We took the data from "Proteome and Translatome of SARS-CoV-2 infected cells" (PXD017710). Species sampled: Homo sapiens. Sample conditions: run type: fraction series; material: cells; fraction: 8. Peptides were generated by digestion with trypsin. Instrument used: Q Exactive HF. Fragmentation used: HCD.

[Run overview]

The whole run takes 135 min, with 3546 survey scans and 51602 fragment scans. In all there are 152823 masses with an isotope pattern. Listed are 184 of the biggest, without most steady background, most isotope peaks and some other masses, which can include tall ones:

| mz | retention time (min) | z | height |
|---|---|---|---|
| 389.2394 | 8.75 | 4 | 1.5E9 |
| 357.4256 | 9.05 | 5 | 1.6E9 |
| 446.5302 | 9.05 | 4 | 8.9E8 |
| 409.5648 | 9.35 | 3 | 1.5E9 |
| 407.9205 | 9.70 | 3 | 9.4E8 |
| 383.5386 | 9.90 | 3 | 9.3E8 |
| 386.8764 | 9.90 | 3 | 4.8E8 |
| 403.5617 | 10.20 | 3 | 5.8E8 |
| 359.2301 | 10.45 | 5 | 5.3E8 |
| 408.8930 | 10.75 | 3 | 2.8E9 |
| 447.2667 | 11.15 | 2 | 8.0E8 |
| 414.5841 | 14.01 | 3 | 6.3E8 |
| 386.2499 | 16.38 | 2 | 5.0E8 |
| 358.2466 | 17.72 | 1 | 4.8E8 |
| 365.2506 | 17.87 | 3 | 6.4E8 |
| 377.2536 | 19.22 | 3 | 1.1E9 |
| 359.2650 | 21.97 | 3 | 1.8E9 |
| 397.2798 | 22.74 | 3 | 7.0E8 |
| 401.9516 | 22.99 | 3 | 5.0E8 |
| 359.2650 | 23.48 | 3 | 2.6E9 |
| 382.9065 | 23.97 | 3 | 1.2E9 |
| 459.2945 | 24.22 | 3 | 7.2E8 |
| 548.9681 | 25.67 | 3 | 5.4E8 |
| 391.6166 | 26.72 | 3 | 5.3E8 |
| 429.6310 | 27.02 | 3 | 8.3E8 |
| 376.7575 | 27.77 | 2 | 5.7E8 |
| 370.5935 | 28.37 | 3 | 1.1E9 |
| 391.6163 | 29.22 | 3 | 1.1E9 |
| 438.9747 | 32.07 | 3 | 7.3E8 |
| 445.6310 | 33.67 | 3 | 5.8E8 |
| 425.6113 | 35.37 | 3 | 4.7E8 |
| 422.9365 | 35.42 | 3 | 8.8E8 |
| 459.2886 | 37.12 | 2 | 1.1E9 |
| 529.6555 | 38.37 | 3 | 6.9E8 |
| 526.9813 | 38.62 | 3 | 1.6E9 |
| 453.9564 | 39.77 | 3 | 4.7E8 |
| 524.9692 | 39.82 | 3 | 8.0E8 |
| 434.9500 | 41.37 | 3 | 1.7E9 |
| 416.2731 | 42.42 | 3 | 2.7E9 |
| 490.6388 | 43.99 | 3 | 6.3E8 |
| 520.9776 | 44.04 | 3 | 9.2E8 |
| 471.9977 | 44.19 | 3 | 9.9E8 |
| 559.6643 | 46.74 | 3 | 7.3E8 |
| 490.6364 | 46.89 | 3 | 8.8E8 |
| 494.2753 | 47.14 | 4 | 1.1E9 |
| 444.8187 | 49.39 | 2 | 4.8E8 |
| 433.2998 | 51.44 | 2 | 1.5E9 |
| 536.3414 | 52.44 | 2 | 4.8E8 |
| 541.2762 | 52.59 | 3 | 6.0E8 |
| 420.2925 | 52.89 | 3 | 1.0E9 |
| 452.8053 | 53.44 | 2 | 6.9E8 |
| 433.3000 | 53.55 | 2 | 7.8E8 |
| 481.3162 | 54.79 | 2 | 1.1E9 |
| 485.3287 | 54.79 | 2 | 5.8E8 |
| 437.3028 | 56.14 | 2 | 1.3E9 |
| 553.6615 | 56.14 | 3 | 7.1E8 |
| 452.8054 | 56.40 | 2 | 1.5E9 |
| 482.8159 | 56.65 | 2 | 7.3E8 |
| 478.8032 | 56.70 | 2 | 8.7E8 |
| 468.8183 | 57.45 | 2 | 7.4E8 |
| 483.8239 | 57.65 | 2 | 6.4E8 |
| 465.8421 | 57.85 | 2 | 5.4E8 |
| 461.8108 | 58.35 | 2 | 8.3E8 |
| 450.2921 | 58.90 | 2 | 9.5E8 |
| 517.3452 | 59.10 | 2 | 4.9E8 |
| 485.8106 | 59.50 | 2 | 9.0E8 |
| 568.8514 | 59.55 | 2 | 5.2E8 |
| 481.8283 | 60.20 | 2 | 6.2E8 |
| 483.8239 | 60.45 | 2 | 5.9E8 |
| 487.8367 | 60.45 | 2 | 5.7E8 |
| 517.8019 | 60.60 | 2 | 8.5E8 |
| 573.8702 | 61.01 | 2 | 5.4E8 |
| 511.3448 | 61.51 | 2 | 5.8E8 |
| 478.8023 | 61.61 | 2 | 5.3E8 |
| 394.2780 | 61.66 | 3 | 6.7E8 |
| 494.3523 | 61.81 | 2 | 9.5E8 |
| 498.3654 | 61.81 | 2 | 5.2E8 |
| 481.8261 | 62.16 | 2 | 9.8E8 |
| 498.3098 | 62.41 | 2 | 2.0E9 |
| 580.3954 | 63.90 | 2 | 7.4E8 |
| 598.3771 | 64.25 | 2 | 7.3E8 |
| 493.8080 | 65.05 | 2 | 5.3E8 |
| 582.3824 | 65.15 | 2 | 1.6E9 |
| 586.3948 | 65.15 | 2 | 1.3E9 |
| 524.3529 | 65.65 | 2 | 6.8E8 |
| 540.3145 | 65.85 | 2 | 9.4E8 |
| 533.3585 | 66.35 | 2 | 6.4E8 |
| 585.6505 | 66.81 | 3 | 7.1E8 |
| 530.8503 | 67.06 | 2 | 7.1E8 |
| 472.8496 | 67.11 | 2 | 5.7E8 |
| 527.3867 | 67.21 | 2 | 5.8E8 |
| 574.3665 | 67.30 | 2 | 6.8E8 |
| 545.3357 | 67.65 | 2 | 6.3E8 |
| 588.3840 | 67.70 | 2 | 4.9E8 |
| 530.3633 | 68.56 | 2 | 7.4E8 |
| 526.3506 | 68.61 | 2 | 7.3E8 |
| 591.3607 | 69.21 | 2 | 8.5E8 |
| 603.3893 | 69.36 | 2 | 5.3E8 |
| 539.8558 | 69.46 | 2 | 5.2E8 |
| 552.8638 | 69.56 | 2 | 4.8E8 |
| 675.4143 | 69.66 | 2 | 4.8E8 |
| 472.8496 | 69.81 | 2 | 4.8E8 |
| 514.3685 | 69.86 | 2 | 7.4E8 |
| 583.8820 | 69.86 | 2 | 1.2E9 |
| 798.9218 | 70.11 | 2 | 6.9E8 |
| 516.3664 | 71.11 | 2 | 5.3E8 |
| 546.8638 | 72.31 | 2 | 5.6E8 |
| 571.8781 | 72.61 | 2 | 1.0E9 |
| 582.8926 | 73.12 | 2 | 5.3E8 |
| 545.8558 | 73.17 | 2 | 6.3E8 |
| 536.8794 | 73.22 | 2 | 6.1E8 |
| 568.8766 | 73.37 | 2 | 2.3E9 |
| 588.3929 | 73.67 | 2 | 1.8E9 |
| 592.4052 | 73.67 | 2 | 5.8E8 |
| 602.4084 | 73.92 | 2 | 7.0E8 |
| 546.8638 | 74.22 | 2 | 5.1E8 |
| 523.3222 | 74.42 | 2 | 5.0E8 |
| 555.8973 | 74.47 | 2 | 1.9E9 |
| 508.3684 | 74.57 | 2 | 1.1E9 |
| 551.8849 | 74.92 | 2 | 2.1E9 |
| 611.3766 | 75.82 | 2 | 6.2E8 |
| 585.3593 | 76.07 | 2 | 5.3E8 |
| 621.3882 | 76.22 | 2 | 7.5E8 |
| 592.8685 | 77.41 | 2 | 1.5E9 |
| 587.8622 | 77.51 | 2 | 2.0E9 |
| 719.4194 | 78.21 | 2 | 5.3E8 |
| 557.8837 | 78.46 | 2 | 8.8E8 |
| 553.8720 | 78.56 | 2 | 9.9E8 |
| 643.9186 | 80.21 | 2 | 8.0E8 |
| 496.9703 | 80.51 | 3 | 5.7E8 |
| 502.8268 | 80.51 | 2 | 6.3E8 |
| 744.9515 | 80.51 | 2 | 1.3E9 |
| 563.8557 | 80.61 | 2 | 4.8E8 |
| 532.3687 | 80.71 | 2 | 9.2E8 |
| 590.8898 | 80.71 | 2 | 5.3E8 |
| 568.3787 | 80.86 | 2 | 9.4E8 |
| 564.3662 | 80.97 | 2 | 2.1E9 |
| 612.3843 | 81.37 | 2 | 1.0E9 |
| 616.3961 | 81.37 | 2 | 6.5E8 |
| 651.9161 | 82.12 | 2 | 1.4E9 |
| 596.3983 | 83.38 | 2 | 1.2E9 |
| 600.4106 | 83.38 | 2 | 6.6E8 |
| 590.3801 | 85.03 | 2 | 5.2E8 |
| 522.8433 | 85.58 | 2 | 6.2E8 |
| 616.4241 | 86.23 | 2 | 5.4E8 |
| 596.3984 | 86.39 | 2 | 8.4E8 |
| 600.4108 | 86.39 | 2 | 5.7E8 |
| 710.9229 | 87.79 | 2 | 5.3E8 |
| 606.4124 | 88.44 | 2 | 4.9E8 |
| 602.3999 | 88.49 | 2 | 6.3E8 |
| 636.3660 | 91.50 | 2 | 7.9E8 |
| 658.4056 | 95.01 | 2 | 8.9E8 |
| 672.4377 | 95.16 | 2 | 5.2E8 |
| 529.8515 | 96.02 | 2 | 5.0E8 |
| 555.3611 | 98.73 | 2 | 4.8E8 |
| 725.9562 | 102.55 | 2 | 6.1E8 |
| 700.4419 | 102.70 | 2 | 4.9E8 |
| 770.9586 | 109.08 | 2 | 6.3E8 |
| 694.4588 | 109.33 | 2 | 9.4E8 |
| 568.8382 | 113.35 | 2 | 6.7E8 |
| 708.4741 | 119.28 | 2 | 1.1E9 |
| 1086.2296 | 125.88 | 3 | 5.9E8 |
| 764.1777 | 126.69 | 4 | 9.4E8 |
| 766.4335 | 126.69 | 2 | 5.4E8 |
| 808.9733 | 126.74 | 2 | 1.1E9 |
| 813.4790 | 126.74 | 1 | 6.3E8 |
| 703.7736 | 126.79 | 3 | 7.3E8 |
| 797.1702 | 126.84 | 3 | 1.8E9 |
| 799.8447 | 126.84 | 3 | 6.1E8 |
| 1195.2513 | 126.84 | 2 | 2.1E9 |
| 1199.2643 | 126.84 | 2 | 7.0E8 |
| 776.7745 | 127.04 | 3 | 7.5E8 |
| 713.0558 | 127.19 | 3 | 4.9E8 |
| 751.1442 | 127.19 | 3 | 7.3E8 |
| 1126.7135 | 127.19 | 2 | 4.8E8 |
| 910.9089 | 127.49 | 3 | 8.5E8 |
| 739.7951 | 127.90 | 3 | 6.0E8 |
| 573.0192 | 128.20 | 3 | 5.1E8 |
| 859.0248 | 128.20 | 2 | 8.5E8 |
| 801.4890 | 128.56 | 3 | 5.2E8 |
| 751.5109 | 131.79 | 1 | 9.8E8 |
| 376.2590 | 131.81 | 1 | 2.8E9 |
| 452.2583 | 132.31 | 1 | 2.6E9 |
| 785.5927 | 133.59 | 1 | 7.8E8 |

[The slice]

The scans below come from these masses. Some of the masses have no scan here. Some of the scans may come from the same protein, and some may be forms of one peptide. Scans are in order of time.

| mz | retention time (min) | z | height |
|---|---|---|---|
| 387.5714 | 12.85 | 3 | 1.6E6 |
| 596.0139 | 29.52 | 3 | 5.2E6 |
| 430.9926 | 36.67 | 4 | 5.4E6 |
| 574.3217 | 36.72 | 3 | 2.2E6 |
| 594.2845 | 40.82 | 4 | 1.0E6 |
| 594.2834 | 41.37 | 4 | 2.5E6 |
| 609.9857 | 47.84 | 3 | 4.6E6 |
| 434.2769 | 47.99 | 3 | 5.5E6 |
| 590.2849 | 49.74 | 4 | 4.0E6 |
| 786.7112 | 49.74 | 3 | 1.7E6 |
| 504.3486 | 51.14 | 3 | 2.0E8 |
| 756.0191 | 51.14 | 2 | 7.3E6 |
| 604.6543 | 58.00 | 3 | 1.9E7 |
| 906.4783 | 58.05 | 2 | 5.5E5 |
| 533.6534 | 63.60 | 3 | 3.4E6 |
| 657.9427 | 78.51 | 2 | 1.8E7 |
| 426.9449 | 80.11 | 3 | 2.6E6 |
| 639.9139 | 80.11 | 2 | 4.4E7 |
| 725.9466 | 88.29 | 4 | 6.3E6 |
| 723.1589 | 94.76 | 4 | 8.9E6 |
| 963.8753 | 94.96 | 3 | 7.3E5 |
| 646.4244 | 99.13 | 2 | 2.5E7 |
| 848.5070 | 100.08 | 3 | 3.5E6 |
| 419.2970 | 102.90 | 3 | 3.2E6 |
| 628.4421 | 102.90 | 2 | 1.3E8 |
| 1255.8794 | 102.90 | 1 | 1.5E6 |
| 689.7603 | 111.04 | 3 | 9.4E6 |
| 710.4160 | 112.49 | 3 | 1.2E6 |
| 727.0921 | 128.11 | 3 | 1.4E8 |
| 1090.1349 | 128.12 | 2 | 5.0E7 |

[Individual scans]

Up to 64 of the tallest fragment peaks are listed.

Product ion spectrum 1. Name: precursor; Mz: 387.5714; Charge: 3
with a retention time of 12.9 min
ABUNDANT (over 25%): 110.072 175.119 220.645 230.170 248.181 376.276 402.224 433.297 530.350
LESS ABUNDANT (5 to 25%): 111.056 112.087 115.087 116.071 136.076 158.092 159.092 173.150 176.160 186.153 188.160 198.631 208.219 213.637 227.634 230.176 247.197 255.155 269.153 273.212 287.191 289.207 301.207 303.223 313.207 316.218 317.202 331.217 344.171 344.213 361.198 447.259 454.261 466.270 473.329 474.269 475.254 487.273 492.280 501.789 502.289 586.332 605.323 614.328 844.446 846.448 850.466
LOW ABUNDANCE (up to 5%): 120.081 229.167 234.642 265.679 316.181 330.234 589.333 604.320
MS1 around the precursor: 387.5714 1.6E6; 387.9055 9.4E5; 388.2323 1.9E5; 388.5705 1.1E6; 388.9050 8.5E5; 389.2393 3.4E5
Fragment ions:
112.09 → imm R-NH3
230.17 → intact tag
265.68 → y3 2+
287.19 → b1
316.18 → b4 2+
316.22 → a2
344.21 → b2
376.28 → y1
433.30 → y2
447.26 → a3
475.25 → b3
530.35 → y3
614.33 → b4-NH3
Candidate: (tmt)-GGMRPGK(tmt)
How sure: high, 98%
Close rivals: none found

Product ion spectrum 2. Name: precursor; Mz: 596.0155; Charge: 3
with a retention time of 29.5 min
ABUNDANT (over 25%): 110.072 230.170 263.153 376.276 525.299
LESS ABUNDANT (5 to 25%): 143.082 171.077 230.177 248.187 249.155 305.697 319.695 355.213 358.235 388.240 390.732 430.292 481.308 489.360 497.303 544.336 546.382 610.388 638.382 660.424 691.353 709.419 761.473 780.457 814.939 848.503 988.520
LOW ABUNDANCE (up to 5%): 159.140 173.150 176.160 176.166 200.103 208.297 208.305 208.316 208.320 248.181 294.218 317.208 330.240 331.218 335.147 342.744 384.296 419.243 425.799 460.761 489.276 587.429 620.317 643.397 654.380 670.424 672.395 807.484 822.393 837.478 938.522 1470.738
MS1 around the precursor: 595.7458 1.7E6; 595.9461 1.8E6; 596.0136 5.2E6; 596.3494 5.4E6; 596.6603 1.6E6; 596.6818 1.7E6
Fragment ions:
110.07 → imm H
143.08 → int(AA)
200.10 → int(AAG)
230.17 → intact tag
263.15 → b3 2+
319.70 → b4 2+
331.22 → b1
355.21 → b5 2+
376.28 → y1
388.24 → b2
390.73 → b6 2+
419.24 → b7 2+
460.76 → b8-H2O 2+
489.36 → y2
497.30 → a3
525.30 → b3
546.38 → y3
610.39 → a4
638.38 → b4
643.40 → y4-NH3
660.42 → y4
709.42 → b5
761.47 → y5
780.46 → b6
837.48 → b7
848.50 → y6
938.52 → b8
Candidate: (tmt)-TGHIAAGTSTNGIK(tmt)
How sure: high, 99%
Close rivals: none found

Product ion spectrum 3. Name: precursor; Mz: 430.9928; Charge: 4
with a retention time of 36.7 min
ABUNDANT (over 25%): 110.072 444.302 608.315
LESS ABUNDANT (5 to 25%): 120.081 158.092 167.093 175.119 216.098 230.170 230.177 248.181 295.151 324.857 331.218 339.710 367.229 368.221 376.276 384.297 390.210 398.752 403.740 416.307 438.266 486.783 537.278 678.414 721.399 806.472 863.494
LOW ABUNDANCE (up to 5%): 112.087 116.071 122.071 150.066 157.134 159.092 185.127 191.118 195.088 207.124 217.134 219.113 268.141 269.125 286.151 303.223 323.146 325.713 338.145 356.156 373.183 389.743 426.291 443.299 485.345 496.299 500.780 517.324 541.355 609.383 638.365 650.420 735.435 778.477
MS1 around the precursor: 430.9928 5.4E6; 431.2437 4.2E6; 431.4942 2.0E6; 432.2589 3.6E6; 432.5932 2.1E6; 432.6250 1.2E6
Fragment ions:
110.07 → imm H
112.09 → imm R-NH3
120.08 → imm F
157.13 → int(LA-CO)
158.09 → y1-NH3
167.09 → int(HG-CO)
175.12 → y1
185.13 → int(LA)
191.12 → int(AF-CO)
195.09 → int(HG)
216.10 → int(SQ)
219.11 → int(AF)
230.17 → intact tag
286.15 → y2-NH3
303.22 → a1
323.15 → int(HGAG)
331.22 → b1
339.71 → b4 2+
368.22 → b5 2+
373.18 → y3-NH3
390.21 → y3
403.74 → b6 2+
416.31 → a2
426.29 → b2-H2O
444.30 → b2
500.78 → b8 2+
537.28 → y4
541.36 → b3
608.32 → y5
650.42 → a4
678.41 → b4
721.40 → y6
735.44 → b5
778.48 → a6
806.47 → b6
863.49 → b7
Candidate: (tmt)-TLPHGAGHLAFSQR
How sure: high, 99%
Close rivals: none found

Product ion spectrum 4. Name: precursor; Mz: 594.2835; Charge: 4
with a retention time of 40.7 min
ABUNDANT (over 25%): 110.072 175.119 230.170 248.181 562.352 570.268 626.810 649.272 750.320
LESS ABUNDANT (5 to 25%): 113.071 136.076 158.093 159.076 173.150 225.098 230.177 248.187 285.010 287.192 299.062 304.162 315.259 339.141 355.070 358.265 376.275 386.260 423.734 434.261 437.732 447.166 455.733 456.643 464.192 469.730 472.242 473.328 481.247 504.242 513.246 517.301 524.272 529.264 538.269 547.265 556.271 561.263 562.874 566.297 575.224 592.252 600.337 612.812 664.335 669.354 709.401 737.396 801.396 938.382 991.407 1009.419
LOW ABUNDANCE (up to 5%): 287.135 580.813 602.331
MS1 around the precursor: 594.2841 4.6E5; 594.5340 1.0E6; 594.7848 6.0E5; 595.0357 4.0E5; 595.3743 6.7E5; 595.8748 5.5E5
Fragment ions:
110.07 → imm H
158.09 → y1-NH3
159.08 → int(TG)
175.12 → y1
225.10 → int(HS)
230.17 → intact tag
287.14 → y2-NH3
287.19 → b1
304.16 → y2
339.14 → int(HSN)
358.27 → a2
386.26 → b2
447.17 → y3-NH3
464.19 → y3
469.73 → b6 2+
504.24 → b7-H2O 2+
513.25 → b7 2+
517.30 → b3
561.26 → b8-H2O 2+
570.27 → b8 2+
575.22 → y4-NH3
592.25 → y4
600.34 → b4-CH4SO
626.81 → b9 2+
649.27 → y5
664.34 → b4
737.40 → b5-CH4SO
750.32 → y6
801.40 → b5
938.38 → y8
991.41 → y9-H2O
1009.42 → y9
Candidate: (tmt)-GVMM(ox)HHSNLIAGMTGQC(cam)ER
How sure: fairly high, 90%
Close rivals: (tmt)-GVM(ox)MHHSNLIAGMTGQC(cam)ER - very low, 5%

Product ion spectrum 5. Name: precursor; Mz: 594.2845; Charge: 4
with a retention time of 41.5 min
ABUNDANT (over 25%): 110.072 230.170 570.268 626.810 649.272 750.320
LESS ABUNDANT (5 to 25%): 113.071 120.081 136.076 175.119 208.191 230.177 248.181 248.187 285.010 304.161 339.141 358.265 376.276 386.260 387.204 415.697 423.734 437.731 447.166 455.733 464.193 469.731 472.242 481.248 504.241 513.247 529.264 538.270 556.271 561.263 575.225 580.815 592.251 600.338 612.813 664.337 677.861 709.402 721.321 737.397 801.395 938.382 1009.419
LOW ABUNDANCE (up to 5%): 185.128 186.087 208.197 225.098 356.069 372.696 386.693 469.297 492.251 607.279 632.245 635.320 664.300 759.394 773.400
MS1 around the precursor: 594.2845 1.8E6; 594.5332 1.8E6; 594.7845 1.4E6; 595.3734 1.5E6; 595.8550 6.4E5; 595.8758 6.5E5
Same precursor as scan 4. A modification may sit on another residue here, which would move the fragments between the two sites. Recurring here: scan 4's y1, y2, y3, y4, y5, y6, y8 and y9.
Fragment ions:
110.07 → imm H
175.12 → y1
185.13 → int(IA)
186.09 → int(GQ)
225.10 → int(HS)
230.17 → intact tag
304.16 → y2
339.14 → int(HSN)
358.27 → a2
386.26 → b2
447.17 → y3-NH3
464.19 → y3
469.30 → b3-CH4SO
469.73 → b6 2+
504.24 → b7-H2O 2+
513.25 → b7 2+
561.26 → b8-H2O 2+
570.27 → b8 2+
575.23 → y4-NH3
592.25 → y4
600.34 → b4-CH4SO
626.81 → b9 2+
632.25 → y5-NH3
649.27 → y5
664.34 → b4
737.40 → b5-CH4SO
750.32 → y6
773.40 → a5
801.40 → b5
938.38 → y8
1009.42 → y9
Candidate: (tmt)-GVM(ox)MHHSNLIAGMTGQC(cam)ER
How sure: low, 60%
Close rivals: (tmt)-GVMM(ox)HHSNLIAGMTGQC(cam)ER - low, 40%

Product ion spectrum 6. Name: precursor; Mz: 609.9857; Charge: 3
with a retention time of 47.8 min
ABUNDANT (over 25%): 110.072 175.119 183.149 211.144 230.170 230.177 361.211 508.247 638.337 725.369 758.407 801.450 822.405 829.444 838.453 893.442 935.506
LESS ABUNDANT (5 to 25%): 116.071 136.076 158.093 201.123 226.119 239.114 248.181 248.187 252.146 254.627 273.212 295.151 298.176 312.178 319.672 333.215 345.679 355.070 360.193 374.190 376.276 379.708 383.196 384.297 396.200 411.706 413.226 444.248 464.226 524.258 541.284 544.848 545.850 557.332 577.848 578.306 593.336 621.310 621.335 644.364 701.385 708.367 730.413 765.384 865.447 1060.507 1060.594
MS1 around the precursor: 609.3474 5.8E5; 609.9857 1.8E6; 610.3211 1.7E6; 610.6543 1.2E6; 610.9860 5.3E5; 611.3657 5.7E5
Fragment ions:
110.07 → imm H
158.09 → y1-NH3
175.12 → y1
183.15 → int(PL-CO)
201.12 → int(LS)
211.14 → int(PL)
226.12 → int(PQ)
230.17 → intact tag
239.11 → int(TH)
295.15 → y2-NH3
298.18 → int(PLS)
312.18 → y2
319.67 → y5 2+
333.22 → a1
361.21 → b1
396.20 → y3-NH3
413.23 → y3
444.25 → b2-CH4SO
464.23 → int(PQTH)
508.25 → b2
524.26 → y4-NH3
541.28 → y4
557.33 → b3-CH4SO
593.34 → a3
621.31 → y5-NH3
621.34 → b3
638.34 → y5
644.36 → b4-CH4SO
701.39 → b5-CH4SO
708.37 → b4
725.37 → y6
758.41 → b6-CH4SO
765.38 → b5
822.41 → b6
829.44 → b7-CH4SO
838.45 → y7
865.45 → a7
893.44 → b7
935.51 → y8
Candidate: (tmt)-MM(ox)LSGGAPLSPQTHR
How sure: high, 98%
Close rivals: none found

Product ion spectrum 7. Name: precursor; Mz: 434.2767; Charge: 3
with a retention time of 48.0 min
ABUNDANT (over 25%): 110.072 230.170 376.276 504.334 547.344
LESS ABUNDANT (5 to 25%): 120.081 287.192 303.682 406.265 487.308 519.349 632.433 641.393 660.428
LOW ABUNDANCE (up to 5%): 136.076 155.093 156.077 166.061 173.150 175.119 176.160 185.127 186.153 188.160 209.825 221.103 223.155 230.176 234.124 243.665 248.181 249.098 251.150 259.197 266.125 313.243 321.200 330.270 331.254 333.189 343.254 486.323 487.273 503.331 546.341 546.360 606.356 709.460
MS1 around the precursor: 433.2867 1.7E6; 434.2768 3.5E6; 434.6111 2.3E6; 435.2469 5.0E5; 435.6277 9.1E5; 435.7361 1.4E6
Fragment ions:
110.07 → imm H
120.08 → imm F
223.16 → int(LH-CO)
230.17 → intact tag
251.15 → int(LH)
259.20 → a1
266.13 → int(HQ)
287.19 → b1
321.20 → y3 2+
376.28 → y1
406.27 → a2
486.32 → y2-H2O
487.31 → y2-NH3
504.33 → y2
519.35 → a3
547.34 → b3
632.43 → a4
641.39 → y3
660.43 → b4
Candidate: (tmt)-GFLLHQK(tmt)
How sure: fairly high, 95%
Close rivals: none found

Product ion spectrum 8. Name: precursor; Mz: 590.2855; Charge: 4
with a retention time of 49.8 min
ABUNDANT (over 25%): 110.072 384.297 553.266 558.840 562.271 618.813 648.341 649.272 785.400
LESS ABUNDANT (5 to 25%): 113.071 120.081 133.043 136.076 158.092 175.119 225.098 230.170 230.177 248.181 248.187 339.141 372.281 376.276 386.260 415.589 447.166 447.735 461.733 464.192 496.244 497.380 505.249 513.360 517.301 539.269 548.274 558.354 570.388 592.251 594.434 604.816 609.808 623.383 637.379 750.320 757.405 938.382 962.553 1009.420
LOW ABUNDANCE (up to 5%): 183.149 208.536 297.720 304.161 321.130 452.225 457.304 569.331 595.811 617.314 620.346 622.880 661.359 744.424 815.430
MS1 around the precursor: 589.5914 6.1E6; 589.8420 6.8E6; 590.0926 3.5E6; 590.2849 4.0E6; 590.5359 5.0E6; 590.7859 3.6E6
Relative to scan 4, the neutral mass is about 15.99 Da lighter. Shared peaks include that scan's y1, y2, y3, y4, y5, y6, y8 and y9. Moved by the same mass, divided by the ion's charge: that scan's b4 to 648.34, b5 to 785.40, b6 2+ to 461.73, b7 2+ to 505.25, b8 2+ to 562.27.
Fragment ions:
110.07 → imm H
133.04 → imm C(cam)
158.09 → y1-NH3
175.12 → y1
225.10 → int(HS)
230.17 → intact tag
304.16 → y2
321.13 → int(HSN-H2O)
339.14 → int(HSN)
386.26 → b2
447.17 → y3-NH3
452.23 → int(HSNL)
461.73 → b6 2+
464.19 → y3
496.24 → b7-H2O 2+
505.25 → b7 2+
517.30 → b3
553.27 → b8-H2O 2+
562.27 → b8 2+
592.25 → y4
609.81 → b9-H2O 2+
618.81 → b9 2+
620.35 → a4
648.34 → b4
649.27 → y5
750.32 → y6
757.41 → a5
785.40 → b5
938.38 → y8
1009.42 → y9
Candidate: (tmt)-GVMMHHSNLIAGMTGQC(cam)ER
How sure: high, 99%
Close rivals: none found

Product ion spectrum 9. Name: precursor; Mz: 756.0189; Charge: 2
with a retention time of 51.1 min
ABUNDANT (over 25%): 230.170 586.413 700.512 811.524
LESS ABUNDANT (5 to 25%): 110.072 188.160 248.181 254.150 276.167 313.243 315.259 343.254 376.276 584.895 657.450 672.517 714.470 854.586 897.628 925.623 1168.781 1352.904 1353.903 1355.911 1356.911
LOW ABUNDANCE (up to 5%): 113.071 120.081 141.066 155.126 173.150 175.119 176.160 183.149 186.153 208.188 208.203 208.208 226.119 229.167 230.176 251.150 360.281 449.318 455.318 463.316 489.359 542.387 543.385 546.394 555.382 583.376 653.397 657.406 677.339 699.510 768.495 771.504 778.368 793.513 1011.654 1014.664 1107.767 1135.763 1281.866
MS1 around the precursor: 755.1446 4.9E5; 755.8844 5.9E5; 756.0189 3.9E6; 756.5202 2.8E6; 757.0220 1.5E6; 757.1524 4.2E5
Fragment ions:
226.12 → int(PGA)
230.17 → intact tag
315.26 → a1
343.25 → b1
376.28 → y1
455.32 → int(K(tmt)P)
463.32 → b5 2+
489.36 → y2
583.38 → int(K(tmt)PGA)
584.90 → y7 2+
586.41 → y3
657.45 → y4
672.52 → a2
700.51 → b2
714.47 → y5
811.52 → y6
854.59 → b4
897.63 → a5
925.62 → b5
1107.77 → a7
1135.76 → b7
1168.78 → y7
Candidate: (tmt)-LK(tmt)PGAPLK(tmt)
How sure: fairly high, 90%
Close rivals: none found

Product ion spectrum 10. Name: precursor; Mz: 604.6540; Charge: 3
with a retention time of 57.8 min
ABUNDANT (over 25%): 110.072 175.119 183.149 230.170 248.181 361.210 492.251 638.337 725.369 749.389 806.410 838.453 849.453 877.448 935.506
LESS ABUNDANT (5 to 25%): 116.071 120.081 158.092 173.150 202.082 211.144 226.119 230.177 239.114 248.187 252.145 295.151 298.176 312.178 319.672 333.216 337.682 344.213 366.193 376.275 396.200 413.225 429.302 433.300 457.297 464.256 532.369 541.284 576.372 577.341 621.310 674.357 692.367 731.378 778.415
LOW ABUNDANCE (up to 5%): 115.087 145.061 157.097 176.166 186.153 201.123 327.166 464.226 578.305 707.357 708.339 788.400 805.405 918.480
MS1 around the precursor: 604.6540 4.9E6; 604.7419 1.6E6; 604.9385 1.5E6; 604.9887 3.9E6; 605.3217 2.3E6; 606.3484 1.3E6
Compared with scan 6, the neutral mass is about 16.00 Da lighter. Recurring here: that scan's y2, y3, y4, y5, y5 2+, y6, y7 and y8. Moved by the same mass: that scan's b2 to 492.25, b4 to 692.37, b5 to 749.39, b6 to 806.41, b7 to 877.45.
Fragment ions:
110.07 → imm H
145.06 → int(SG)
158.09 → y1-NH3
175.12 → y1
183.15 → int(PL-CO)
201.12 → int(LS)
202.08 → int(SGG)
211.14 → int(PL)
226.12 → int(PQ)
230.17 → intact tag
239.11 → int(TH)
295.15 → y2-NH3
298.18 → int(PLS)
312.18 → y2
319.67 → y5 2+
327.17 → int(PQT)
333.22 → a1
361.21 → b1
396.20 → y3-NH3
413.23 → y3
464.23 → int(PQTH)
464.26 → a2
492.25 → b2
541.28 → y4
577.34 → a3
621.31 → y5-NH3
638.34 → y5
674.36 → b4-H2O
692.37 → b4
707.36 → y6-H2O
708.34 → y6-NH3
725.37 → y6
731.38 → b5-H2O
749.39 → b5
778.42 → a6
788.40 → b6-H2O
806.41 → b6
838.45 → y7
849.45 → a7
877.45 → b7
918.48 → y8-NH3
935.51 → y8
Candidate: (tmt)-MMLSGGAPLSPQTHR
How sure: high, 99%
Close rivals: none found

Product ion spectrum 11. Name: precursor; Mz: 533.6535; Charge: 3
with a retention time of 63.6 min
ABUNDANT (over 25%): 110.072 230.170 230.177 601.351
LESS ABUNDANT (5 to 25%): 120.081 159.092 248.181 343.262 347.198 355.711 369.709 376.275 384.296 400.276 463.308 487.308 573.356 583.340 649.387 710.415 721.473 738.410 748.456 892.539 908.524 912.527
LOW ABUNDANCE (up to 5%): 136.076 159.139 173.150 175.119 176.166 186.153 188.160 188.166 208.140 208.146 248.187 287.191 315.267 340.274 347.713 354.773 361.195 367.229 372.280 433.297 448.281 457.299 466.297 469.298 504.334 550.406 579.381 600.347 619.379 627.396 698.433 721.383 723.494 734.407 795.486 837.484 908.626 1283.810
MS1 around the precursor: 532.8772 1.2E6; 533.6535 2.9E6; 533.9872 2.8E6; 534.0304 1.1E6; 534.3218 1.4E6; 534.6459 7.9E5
Fragment ions:
110.07 → imm H
159.09 → imm W
230.17 → intact tag
287.19 → b1
361.20 → b5-NH3 2+
369.71 → b5 2+
372.28 → a2
376.28 → y1
400.28 → b2
463.31 → y2
469.30 → b3-H2O
487.31 → b3
573.36 → a4
583.34 → b4-H2O
601.35 → b4
649.39 → y3
710.42 → a5
721.38 → b5-NH3
738.41 → b5
748.46 → y4
Candidate: (tmt)-GLSNHLVWSK(tmt)
How sure: high, 99%
Close rivals: none found

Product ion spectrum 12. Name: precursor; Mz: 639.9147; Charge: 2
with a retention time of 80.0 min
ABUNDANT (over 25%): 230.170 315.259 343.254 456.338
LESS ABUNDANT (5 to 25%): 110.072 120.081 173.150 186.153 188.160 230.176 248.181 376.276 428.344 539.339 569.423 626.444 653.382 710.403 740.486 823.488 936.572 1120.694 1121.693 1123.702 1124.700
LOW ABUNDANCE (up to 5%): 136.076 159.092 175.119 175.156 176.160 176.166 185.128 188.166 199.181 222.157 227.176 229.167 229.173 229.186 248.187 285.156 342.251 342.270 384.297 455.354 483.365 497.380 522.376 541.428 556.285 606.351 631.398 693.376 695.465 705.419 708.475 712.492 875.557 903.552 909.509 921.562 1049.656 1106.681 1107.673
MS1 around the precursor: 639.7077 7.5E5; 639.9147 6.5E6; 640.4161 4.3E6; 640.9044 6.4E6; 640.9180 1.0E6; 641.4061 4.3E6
Fragment ions:
136.08 → imm Y
199.18 → int(IL-CO)
227.18 → int(IL)
230.17 → intact tag
285.16 → int(LGN)
315.26 → a1
343.25 → b1
376.28 → y1
428.34 → a2
456.34 → b2
539.34 → y2
541.43 → a3
569.42 → b3
626.44 → b4
631.40 → precursor-NH3 2+
653.38 → y3
693.38 → y4-NH3
710.40 → y4
712.49 → a5
740.49 → b5
823.49 → y5
875.56 → a6
903.55 → b6
936.57 → y6
Candidate: (tmt)-LILGNYK(tmt)
How sure: high, 99%
Close rivals: none found

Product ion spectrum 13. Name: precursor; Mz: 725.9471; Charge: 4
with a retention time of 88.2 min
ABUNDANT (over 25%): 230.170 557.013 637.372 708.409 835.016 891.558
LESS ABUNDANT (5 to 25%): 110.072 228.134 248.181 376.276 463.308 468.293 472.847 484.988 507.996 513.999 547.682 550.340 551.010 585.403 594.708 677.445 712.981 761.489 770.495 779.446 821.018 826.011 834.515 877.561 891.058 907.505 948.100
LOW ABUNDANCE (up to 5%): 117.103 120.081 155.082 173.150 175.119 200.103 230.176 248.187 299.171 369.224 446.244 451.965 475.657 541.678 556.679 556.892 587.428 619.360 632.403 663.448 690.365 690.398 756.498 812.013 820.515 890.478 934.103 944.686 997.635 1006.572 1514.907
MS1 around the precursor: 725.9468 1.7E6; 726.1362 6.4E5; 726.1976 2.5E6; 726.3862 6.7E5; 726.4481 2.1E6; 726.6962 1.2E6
Fragment ions:
155.08 → int(GP)
200.10 → int(QA)
228.13 → int(VQ)
230.17 → intact tag
299.17 → int(VQA)
376.28 → y1
451.97 → b7 3+
463.31 → y2
472.85 → b2 2+
484.99 → b8 3+
514.00 → b9 3+
550.34 → y3
556.89 → b4 2+
557.01 → b10 3+
585.40 → b5 2+
587.43 → b1
594.71 → b11 3+
619.36 → y4-H2O
632.40 → b12 3+
637.37 → y4
677.45 → b7 2+
690.40 → y5-H2O
708.41 → y5
761.49 → b9-H2O 2+
770.50 → b9 2+
779.45 → y6
826.01 → b10-H2O 2+
835.02 → b10 2+
890.48 → y7-NH3
891.56 → b11 2+
907.51 → y7
944.69 → b2
948.10 → b12 2+
997.64 → b13 2+
1006.57 → y8
Candidate: (tmt)-K(tmt)K(tmt)PAGPSVSELIVQAASSSK(tmt)
How sure: high, 99%
Close rivals: none found

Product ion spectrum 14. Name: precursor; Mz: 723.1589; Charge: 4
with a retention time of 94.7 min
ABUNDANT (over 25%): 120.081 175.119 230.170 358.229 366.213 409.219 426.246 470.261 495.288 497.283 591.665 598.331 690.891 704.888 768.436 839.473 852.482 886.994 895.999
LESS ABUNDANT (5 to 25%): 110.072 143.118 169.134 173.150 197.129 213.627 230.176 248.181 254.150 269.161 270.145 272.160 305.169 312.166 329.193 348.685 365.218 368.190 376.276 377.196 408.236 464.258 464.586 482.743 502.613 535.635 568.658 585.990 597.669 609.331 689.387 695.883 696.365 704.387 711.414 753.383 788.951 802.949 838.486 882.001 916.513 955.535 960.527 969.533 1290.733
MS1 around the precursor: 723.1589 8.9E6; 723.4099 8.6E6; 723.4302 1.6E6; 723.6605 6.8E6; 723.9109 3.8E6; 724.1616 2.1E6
Fragment ions:
110.07 → imm H
120.08 → imm F
169.13 → int(PV-CO)
175.12 → y1
197.13 → int(PV)
213.63 → y4 2+
230.17 → intact tag
254.15 → int(GLT-H2O)
270.15 → int(TAP)
272.16 → int(GLT)
305.17 → b3 2+
312.17 → y3-NH3
329.19 → y3
348.69 → b4 2+
358.23 → b1
368.19 → b5-H2O 2+
377.20 → b5 2+
408.24 → y4-H2O
409.22 → y4-NH3
426.25 → y4
470.26 → b9 3+
482.74 → b7 2+
495.29 → b2
497.28 → y5
502.61 → b10 3+
535.64 → b11 3+
568.66 → b12 3+
597.67 → b13 3+
598.33 → y6
609.33 → b3
695.88 → b9-H2O 2+
696.37 → b4
704.89 → b9 2+
711.41 → y7
753.38 → b5
768.44 → y8
802.95 → b11 2+
839.47 → y9
852.48 → b12 2+
886.99 → b13-H2O 2+
896.00 → b13 2+
960.53 → b14-H2O 2+
969.53 → b14 2+
Candidate: (tmt)-QHNSGPNSK(tmt)PVVSFIAGLTAPPGR
How sure: high, 99%
Close rivals: none found

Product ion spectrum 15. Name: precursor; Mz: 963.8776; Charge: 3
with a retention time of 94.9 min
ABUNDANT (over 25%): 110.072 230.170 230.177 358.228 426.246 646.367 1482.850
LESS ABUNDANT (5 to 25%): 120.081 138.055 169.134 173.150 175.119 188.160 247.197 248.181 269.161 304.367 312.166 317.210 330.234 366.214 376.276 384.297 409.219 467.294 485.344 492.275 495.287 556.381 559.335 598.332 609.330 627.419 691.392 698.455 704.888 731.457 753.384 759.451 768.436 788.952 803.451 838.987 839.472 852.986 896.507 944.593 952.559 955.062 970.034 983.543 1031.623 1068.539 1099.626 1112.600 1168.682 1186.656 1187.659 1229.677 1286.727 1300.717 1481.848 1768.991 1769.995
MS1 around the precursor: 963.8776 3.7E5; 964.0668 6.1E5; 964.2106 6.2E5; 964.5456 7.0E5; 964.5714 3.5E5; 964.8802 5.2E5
Same neutral mass as scan 14, in a different charge state and at about the same time. Shared peaks include scan 14's b3, b5, b9 2+, y1, y4, y6, y8 and y9.
Fragment ions:
110.07 → imm H
120.08 → imm F
175.12 → y1
230.17 → intact tag
312.17 → y3-NH3
330.23 → a1
358.23 → b1
409.22 → y4-NH3
426.25 → y4
467.29 → a2
495.29 → b2
598.33 → y6
609.33 → b3
704.89 → b9 2+
753.38 → b5
768.44 → y8
839.47 → y9
952.56 → y10
955.06 → y17-NH3 2+
1099.63 → y11
1186.66 → y12
1481.85 → y15
1482.85 → y15 isotope
Candidate: (tmt)-QHNSGPNSK(tmt)PVVSFIAGLTAPPGR
How sure: high, 99%
Close rivals: none found

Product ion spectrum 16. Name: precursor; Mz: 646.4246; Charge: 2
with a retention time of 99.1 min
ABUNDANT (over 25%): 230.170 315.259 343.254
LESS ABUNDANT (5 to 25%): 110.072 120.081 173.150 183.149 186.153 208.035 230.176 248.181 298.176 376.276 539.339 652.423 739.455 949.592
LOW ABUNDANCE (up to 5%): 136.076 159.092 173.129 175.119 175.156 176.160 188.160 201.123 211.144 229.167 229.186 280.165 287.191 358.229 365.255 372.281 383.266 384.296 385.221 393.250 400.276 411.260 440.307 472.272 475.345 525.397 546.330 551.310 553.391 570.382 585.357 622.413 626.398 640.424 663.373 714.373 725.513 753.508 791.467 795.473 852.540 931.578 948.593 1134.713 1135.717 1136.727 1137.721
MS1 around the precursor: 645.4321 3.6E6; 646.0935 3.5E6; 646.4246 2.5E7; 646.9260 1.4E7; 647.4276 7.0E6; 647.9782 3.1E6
Fragment ions:
136.08 → imm Y
230.17 → intact tag
280.17 → int(PLS-H2O)
298.18 → int(PLS)
315.26 → a1
343.25 → b1
376.28 → y1
411.26 → int(PLSL)
440.31 → b2
525.40 → a3
539.34 → y2
553.39 → b3
622.41 → b4-H2O
640.42 → b4
652.42 → y3
725.51 → a5
739.46 → y4
753.51 → b5
852.54 → y5
931.58 → y6-H2O
949.59 → y6
Candidate: (tmt)-LPLSLYK(tmt)
How sure: high, 99%
Close rivals: none found

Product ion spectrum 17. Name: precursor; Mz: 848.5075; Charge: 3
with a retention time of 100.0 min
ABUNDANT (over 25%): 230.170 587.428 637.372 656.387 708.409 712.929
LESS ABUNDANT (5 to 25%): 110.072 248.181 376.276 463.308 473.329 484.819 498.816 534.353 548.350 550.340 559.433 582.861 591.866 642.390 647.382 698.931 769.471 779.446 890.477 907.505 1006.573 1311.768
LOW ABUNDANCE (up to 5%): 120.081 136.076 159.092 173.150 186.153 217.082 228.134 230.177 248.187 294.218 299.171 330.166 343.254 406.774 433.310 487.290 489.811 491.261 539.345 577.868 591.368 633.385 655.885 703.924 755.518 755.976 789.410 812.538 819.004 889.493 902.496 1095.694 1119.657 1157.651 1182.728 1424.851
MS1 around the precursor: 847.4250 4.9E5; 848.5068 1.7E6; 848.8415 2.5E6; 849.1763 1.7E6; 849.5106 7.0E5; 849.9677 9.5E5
Compared with scan 13, this peptide measures about 357.26 Da lighter. Shared peaks include that scan's y1, y2, y3, y4, y5, y6, y7 and y8. Moved by the same mass, divided by the ion's charge: that scan's b2 2+ to 294.22 (b1 2+ here), b5 2+ to 406.77 (b4 2+ here), b7 2+ to 498.82 (b6 2+ here), b9 2+ to 591.87 (b8 2+ here), b10 2+ to 656.39 (b9 2+ here).
Fragment ions:
217.08 → int(SE)
228.13 → int(VQ)
230.17 → intact tag
294.22 → b1 2+
299.17 → int(VQA)
330.17 → int(SEL)
376.28 → y1
406.77 → b4 2+
463.31 → y2
489.81 → b6-H2O 2+
498.82 → b6 2+
539.35 → b7-H2O 2+
548.35 → b7 2+
550.34 → y3
559.43 → a1
582.86 → b8-H2O 2+
587.43 → b1
591.87 → b8 2+
637.37 → y4
647.38 → b9-H2O 2+
656.39 → b9 2+
703.92 → b10-H2O 2+
708.41 → y5
712.93 → b10 2+
755.52 → b3
769.47 → b11 2+
779.45 → y6
812.54 → b4
819.00 → b12 2+
889.49 → y7-H2O
890.48 → y7-NH3
907.51 → y7
1006.57 → y8
1095.69 → b7
1119.66 → y9
1182.73 → b8
1311.77 → b9
1424.85 → b10
Candidate: (tmt)-K(tmt)PAGPSVSELIVQAASSSK(tmt)
How sure: high, 99%
Close rivals: none found

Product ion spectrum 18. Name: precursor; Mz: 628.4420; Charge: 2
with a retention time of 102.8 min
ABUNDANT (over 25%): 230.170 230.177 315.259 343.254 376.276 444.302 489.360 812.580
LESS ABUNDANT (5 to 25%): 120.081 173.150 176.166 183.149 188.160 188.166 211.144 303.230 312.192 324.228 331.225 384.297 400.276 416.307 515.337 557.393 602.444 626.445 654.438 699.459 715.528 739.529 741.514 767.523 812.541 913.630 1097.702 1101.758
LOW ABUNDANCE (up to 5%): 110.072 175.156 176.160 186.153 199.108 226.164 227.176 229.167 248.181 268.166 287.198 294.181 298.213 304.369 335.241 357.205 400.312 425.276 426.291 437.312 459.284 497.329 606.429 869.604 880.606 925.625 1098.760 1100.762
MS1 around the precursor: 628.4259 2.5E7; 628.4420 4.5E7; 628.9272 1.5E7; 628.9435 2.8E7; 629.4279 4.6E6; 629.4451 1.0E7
Fragment ions:
183.15 → int(PL-CO)
199.11 → int(TP)
211.14 → int(PL)
227.18 → int(LI)
230.17 → intact tag
294.18 → int(TPL-H2O)
312.19 → int(TPL)
315.26 → a1
324.23 → int(PLI)
343.25 → b1
376.28 → y1
416.31 → a2
425.28 → int(TPLI)
426.29 → b2-H2O
437.31 → int(PLIL)
444.30 → b2
489.36 → y2
602.44 → y3
626.45 → a4
654.44 → b4
715.53 → y4
739.53 → a5
767.52 → b5
812.58 → y5
880.61 → b6
913.63 → y6
Candidate: (tmt)-LTPLILK(tmt)
How sure: fairly high, 90%
Close rivals: none found

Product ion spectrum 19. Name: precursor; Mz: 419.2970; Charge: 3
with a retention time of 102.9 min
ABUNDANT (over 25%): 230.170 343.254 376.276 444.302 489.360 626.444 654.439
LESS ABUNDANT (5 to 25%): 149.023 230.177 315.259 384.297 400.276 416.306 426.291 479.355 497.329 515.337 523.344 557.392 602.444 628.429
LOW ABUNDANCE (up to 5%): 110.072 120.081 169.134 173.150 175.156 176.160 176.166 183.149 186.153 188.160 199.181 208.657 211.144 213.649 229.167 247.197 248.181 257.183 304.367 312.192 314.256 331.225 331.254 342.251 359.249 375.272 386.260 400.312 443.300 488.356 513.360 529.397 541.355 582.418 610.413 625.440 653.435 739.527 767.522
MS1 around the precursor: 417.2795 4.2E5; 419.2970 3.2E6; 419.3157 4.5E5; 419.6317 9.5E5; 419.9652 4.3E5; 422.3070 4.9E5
Same neutral mass as scan 18, at another charge and at about the same time. Shared peaks include scan 18's b1, b2, b4, b5, y1, y2 and y3.
Fragment ions:
183.15 → int(PL-CO)
211.14 → int(PL)
230.17 → intact tag
312.19 → int(TPL)
315.26 → a1
343.25 → b1
359.25 → y1-NH3
376.28 → y1
416.31 → a2
426.29 → b2-H2O
444.30 → b2
489.36 → y2
513.36 → a3
523.34 → b3-H2O
541.36 → b3
602.44 → y3
626.44 → a4
654.44 → b4
739.53 → a5
767.52 → b5
Candidate: (tmt)-LTPLILK(tmt)
How sure: fairly high, 90%
Close rivals: none found

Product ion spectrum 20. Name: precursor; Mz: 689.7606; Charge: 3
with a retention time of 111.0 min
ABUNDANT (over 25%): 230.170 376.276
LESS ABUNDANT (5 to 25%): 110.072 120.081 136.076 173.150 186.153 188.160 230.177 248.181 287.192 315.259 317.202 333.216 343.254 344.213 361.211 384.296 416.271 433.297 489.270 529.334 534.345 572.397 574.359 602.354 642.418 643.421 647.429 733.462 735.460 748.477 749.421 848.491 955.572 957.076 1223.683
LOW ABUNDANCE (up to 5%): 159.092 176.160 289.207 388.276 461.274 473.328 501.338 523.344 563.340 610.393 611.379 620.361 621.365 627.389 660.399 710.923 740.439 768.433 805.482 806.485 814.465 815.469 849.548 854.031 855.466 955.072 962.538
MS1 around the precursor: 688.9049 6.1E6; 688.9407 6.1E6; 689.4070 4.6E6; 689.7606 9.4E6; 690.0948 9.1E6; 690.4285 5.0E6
Fragment ions:
120.08 → imm F
230.17 → intact tag
287.19 → b1
344.21 → b2
376.28 → y1
416.27 → y2-NH3
433.30 → y2
534.35 → y3
572.40 → int(K(tmt)TL)
647.43 → y4
660.40 → b8 2+
710.92 → b9 2+
748.48 → y5
962.54 → b7
Candidate: (tmt)-GGMQIFVK(tmt)TLTGK(tmt)
How sure: fairly high, 95%
Close rivals: none found

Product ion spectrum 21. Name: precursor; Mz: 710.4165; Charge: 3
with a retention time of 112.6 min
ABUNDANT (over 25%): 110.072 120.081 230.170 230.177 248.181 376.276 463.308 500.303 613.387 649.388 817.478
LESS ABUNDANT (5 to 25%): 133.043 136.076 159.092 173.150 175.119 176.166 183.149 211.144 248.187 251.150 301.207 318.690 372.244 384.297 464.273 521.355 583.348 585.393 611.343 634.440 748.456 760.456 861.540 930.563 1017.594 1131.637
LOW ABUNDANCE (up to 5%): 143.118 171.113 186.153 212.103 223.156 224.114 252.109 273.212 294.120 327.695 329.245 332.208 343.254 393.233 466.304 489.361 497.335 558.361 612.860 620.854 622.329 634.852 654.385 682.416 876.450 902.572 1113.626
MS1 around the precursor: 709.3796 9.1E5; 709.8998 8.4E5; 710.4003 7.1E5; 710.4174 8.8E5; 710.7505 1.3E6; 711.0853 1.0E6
Relative to scan 11, the neutral mass is about 530.29 Da heavier. The peaks in common include that scan's y1, y2, y3 and y4. Shifted by that mass, divided by the ion's charge: scan 11's b1 to 817.48 (b6 here), b2 to 930.56 (b7 here), b3 to 1017.59 (b8 here), b4 to 1131.64 (b9 here), b5 2+ to 634.85 (b10 2+ here).
Fragment ions:
110.07 → imm H
120.08 → imm F
143.12 → int(GL-CO)
159.09 → imm W
171.11 → int(GL)
223.16 → y2-H2O 2+
224.11 → int(NH-CO)
230.17 → intact tag
251.15 → int(HL)
252.11 → int(NH)
273.21 → a1
301.21 → b1
372.24 → b2
376.28 → y1
463.31 → y2
500.30 → b3
585.39 → a4
613.39 → b4
634.85 → b10 2+
649.39 → y3
748.46 → y4
760.46 → b5
817.48 → b6
861.54 → y5
902.57 → a7
930.56 → b7
1017.59 → b8
1113.63 → b9-H2O
1131.64 → b9
Candidate: (tmt)-AAQIFGLSNHLVWSK(tmt)
How sure: high, 99%
Close rivals: none found

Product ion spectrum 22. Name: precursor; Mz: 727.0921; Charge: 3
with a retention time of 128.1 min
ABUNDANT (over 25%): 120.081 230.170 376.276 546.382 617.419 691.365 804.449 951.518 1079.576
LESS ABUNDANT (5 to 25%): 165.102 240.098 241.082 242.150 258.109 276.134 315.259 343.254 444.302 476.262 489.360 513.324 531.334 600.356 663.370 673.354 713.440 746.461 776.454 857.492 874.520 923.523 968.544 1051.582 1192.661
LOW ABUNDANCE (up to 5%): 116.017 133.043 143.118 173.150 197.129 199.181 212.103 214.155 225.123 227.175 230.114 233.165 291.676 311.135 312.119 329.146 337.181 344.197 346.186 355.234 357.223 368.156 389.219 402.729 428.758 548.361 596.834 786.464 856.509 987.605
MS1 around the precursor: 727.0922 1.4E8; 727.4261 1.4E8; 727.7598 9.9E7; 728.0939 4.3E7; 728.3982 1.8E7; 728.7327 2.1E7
Fragment ions:
120.08 → imm F
133.04 → imm C(cam)
199.18 → int(LL-CO)
214.16 → int(QL-CO)
227.18 → int(LL)
230.11 → int(QE-CO)
230.17 → intact tag
240.10 → int(QE-H2O)
242.15 → int(QL)
258.11 → int(QE)
276.13 → int(FQ)
311.14 → int(QEA-H2O)
315.26 → a1
329.15 → int(QEA)
343.25 → b1
355.23 → int(QLL)
376.28 → y1
389.22 → int(IFQ)
428.76 → y6-H2O 2+
444.30 → b2
489.36 → y2
513.32 → b3-H2O
531.33 → b3
546.38 → y3
617.42 → y4
663.37 → a4
673.35 → b4-H2O
691.37 → b4
746.46 → y5
776.45 → a5
804.45 → b5
856.51 → y6-H2O
857.49 → y6-NH3
874.52 → y6
923.52 → a6
951.52 → b6
987.61 → y7
1051.58 → a7
1079.58 → b7
1192.66 → b8
Candidate: (tmt)-ITSC(cam)IFQLLQEAGIK(tmt)
How sure: high, 99%
Close rivals: none found

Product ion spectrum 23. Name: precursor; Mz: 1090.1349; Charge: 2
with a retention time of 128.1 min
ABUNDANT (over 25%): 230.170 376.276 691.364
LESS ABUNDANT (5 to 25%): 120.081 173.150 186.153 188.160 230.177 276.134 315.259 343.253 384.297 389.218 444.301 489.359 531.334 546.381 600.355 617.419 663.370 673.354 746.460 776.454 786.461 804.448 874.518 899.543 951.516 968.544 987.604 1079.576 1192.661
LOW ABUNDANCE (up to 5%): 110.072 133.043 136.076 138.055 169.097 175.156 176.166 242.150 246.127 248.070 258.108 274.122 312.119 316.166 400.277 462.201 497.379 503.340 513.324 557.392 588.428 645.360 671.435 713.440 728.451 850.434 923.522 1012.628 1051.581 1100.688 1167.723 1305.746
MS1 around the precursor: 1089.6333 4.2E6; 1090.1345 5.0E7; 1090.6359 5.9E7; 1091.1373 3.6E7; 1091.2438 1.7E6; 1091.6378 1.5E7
Same neutral mass as scan 22, in a different charge state and at about the same time. The peaks in common include scan 22's b8, y1, y2, y3, y4, y5, y6 and y7.
Fragment ions:
120.08 → imm F
133.04 → imm C(cam)
230.17 → intact tag
242.15 → int(QL)
246.13 → int(C(cam)I-CO)
248.07 → int(SC(cam))
258.11 → int(QE)
274.12 → int(C(cam)I)
276.13 → int(FQ)
315.26 → a1
343.25 → b1
376.28 → y1
389.22 → int(IFQ)
444.30 → b2
462.20 → int(TSC(cam)I)
489.36 → y2
503.34 → a3
513.32 → b3-H2O
531.33 → b3
546.38 → y3
617.42 → y4
663.37 → a4
673.35 → b4-H2O
691.36 → b4
728.45 → y5-H2O
746.46 → y5
776.45 → a5
804.45 → b5
874.52 → y6
923.52 → a6
951.52 → b6
987.60 → y7
1051.58 → a7
1079.58 → b7
1100.69 → y8
1192.66 → b8
1305.75 → b9
Candidate: (tmt)-ITSC(cam)IFQLLQEAGIK(tmt)
How sure: high, 99%
Close rivals: none found

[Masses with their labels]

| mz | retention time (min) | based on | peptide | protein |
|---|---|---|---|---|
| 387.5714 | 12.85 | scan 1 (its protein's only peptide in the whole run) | (tmt)-GGMRPGK(tmt) | LGALSL (rests on one peptide) |
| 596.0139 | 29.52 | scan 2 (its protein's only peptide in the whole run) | (tmt)-TGHIAAGTSTNGIK(tmt) | AGA (rests on one peptide) |
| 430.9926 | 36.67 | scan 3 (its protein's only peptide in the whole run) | (tmt)-TLPHGAGHLAFSQR | WDR46 (rests on one peptide) |
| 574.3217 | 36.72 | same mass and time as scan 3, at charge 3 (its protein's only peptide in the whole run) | (tmt)-TLPHGAGHLAFSQR | WDR46 (rests on one peptide) |
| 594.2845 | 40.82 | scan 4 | (tmt)-GVMM(ox)HHSNLIAGMTGQC(cam)ER (site uncertain) | ACSL4 |
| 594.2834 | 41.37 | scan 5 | (tmt)-GVM(ox)MHHSNLIAGMTGQC(cam)ER (site uncertain) | ACSL4 |
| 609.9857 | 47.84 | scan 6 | (tmt)-MM(ox)LSGGAPLSPQTHR | ACSL4 |
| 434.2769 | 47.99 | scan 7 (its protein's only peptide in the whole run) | (tmt)-GFLLHQK(tmt) | ABHD15 (rests on one peptide) |
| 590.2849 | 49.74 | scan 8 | (tmt)-GVMMHHSNLIAGMTGQC(cam)ER | ACSL4 |
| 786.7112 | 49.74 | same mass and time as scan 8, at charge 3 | (tmt)-GVMMHHSNLIAGMTGQC(cam)ER | ACSL4 |
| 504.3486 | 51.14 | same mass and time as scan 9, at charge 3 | (tmt)-LK(tmt)PGAPLK(tmt) | - |
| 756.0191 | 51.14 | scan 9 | (tmt)-LK(tmt)PGAPLK(tmt) | - |
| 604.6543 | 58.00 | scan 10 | (tmt)-MMLSGGAPLSPQTHR | ACSL4 |
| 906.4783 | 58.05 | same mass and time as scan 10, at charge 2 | (tmt)-MMLSGGAPLSPQTHR | ACSL4 |
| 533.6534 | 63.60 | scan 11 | (tmt)-GLSNHLVWSK(tmt) | PAICS |
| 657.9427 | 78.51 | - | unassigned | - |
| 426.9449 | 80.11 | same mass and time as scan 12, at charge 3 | (tmt)-LILGNYK(tmt) | ACSL4 |
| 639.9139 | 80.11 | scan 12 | (tmt)-LILGNYK(tmt) | ACSL4 |
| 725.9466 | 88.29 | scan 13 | (tmt)-K(tmt)K(tmt)PAGPSVSELIVQAASSSK(tmt) | H1-1 |
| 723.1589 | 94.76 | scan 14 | (tmt)-QHNSGPNSK(tmt)PVVSFIAGLTAPPGR | SUCLG1 |
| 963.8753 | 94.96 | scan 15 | (tmt)-QHNSGPNSK(tmt)PVVSFIAGLTAPPGR | SUCLG1 |
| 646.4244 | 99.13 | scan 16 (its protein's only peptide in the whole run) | (tmt)-LPLSLYK(tmt) | NOC4L (rests on one peptide) |
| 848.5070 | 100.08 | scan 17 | (tmt)-K(tmt)PAGPSVSELIVQAASSSK(tmt) | H1-1 |
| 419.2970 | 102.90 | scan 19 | (tmt)-LTPLILK(tmt) | - |
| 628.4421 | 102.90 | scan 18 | (tmt)-LTPLILK(tmt) | - |
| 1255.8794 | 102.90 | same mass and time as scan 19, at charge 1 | (tmt)-LTPLILK(tmt) | - |
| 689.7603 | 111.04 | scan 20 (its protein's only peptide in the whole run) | (tmt)-GGMQIFVK(tmt)TLTGK(tmt) | UBC (or a close relative) (rests on one peptide) |
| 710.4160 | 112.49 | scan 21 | (tmt)-AAQIFGLSNHLVWSK(tmt) | PAICS |
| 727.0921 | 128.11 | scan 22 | (tmt)-ITSC(cam)IFQLLQEAGIK(tmt) | PAICS |
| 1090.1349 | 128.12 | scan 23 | (tmt)-ITSC(cam)IFQLLQEAGIK(tmt) | PAICS |

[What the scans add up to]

- Scans 4, 5, 6, 8, 10 and 12: 3 peptides of Long-chain-fatty-acid--CoA ligase 4 (ACSL4, O60488). These scans cover residues 118-124, 287-305 and 438-452 of its 711 residues.
- Scans 11, 21, 22 and 23: 3 peptides of Bifunctional phosphoribosylaminoimidazole carboxylase/phosphoribosylaminoimidazole succinocarboxamide synthetase (PAICS, P22234). These scans cover residues 60-74 and 387-401 of its 425 residues.
- Scans 13 and 17: 2 peptides of Histone H1.1 (H1-1, Q02539). These scans cover residues 36-55 of its 215 residues.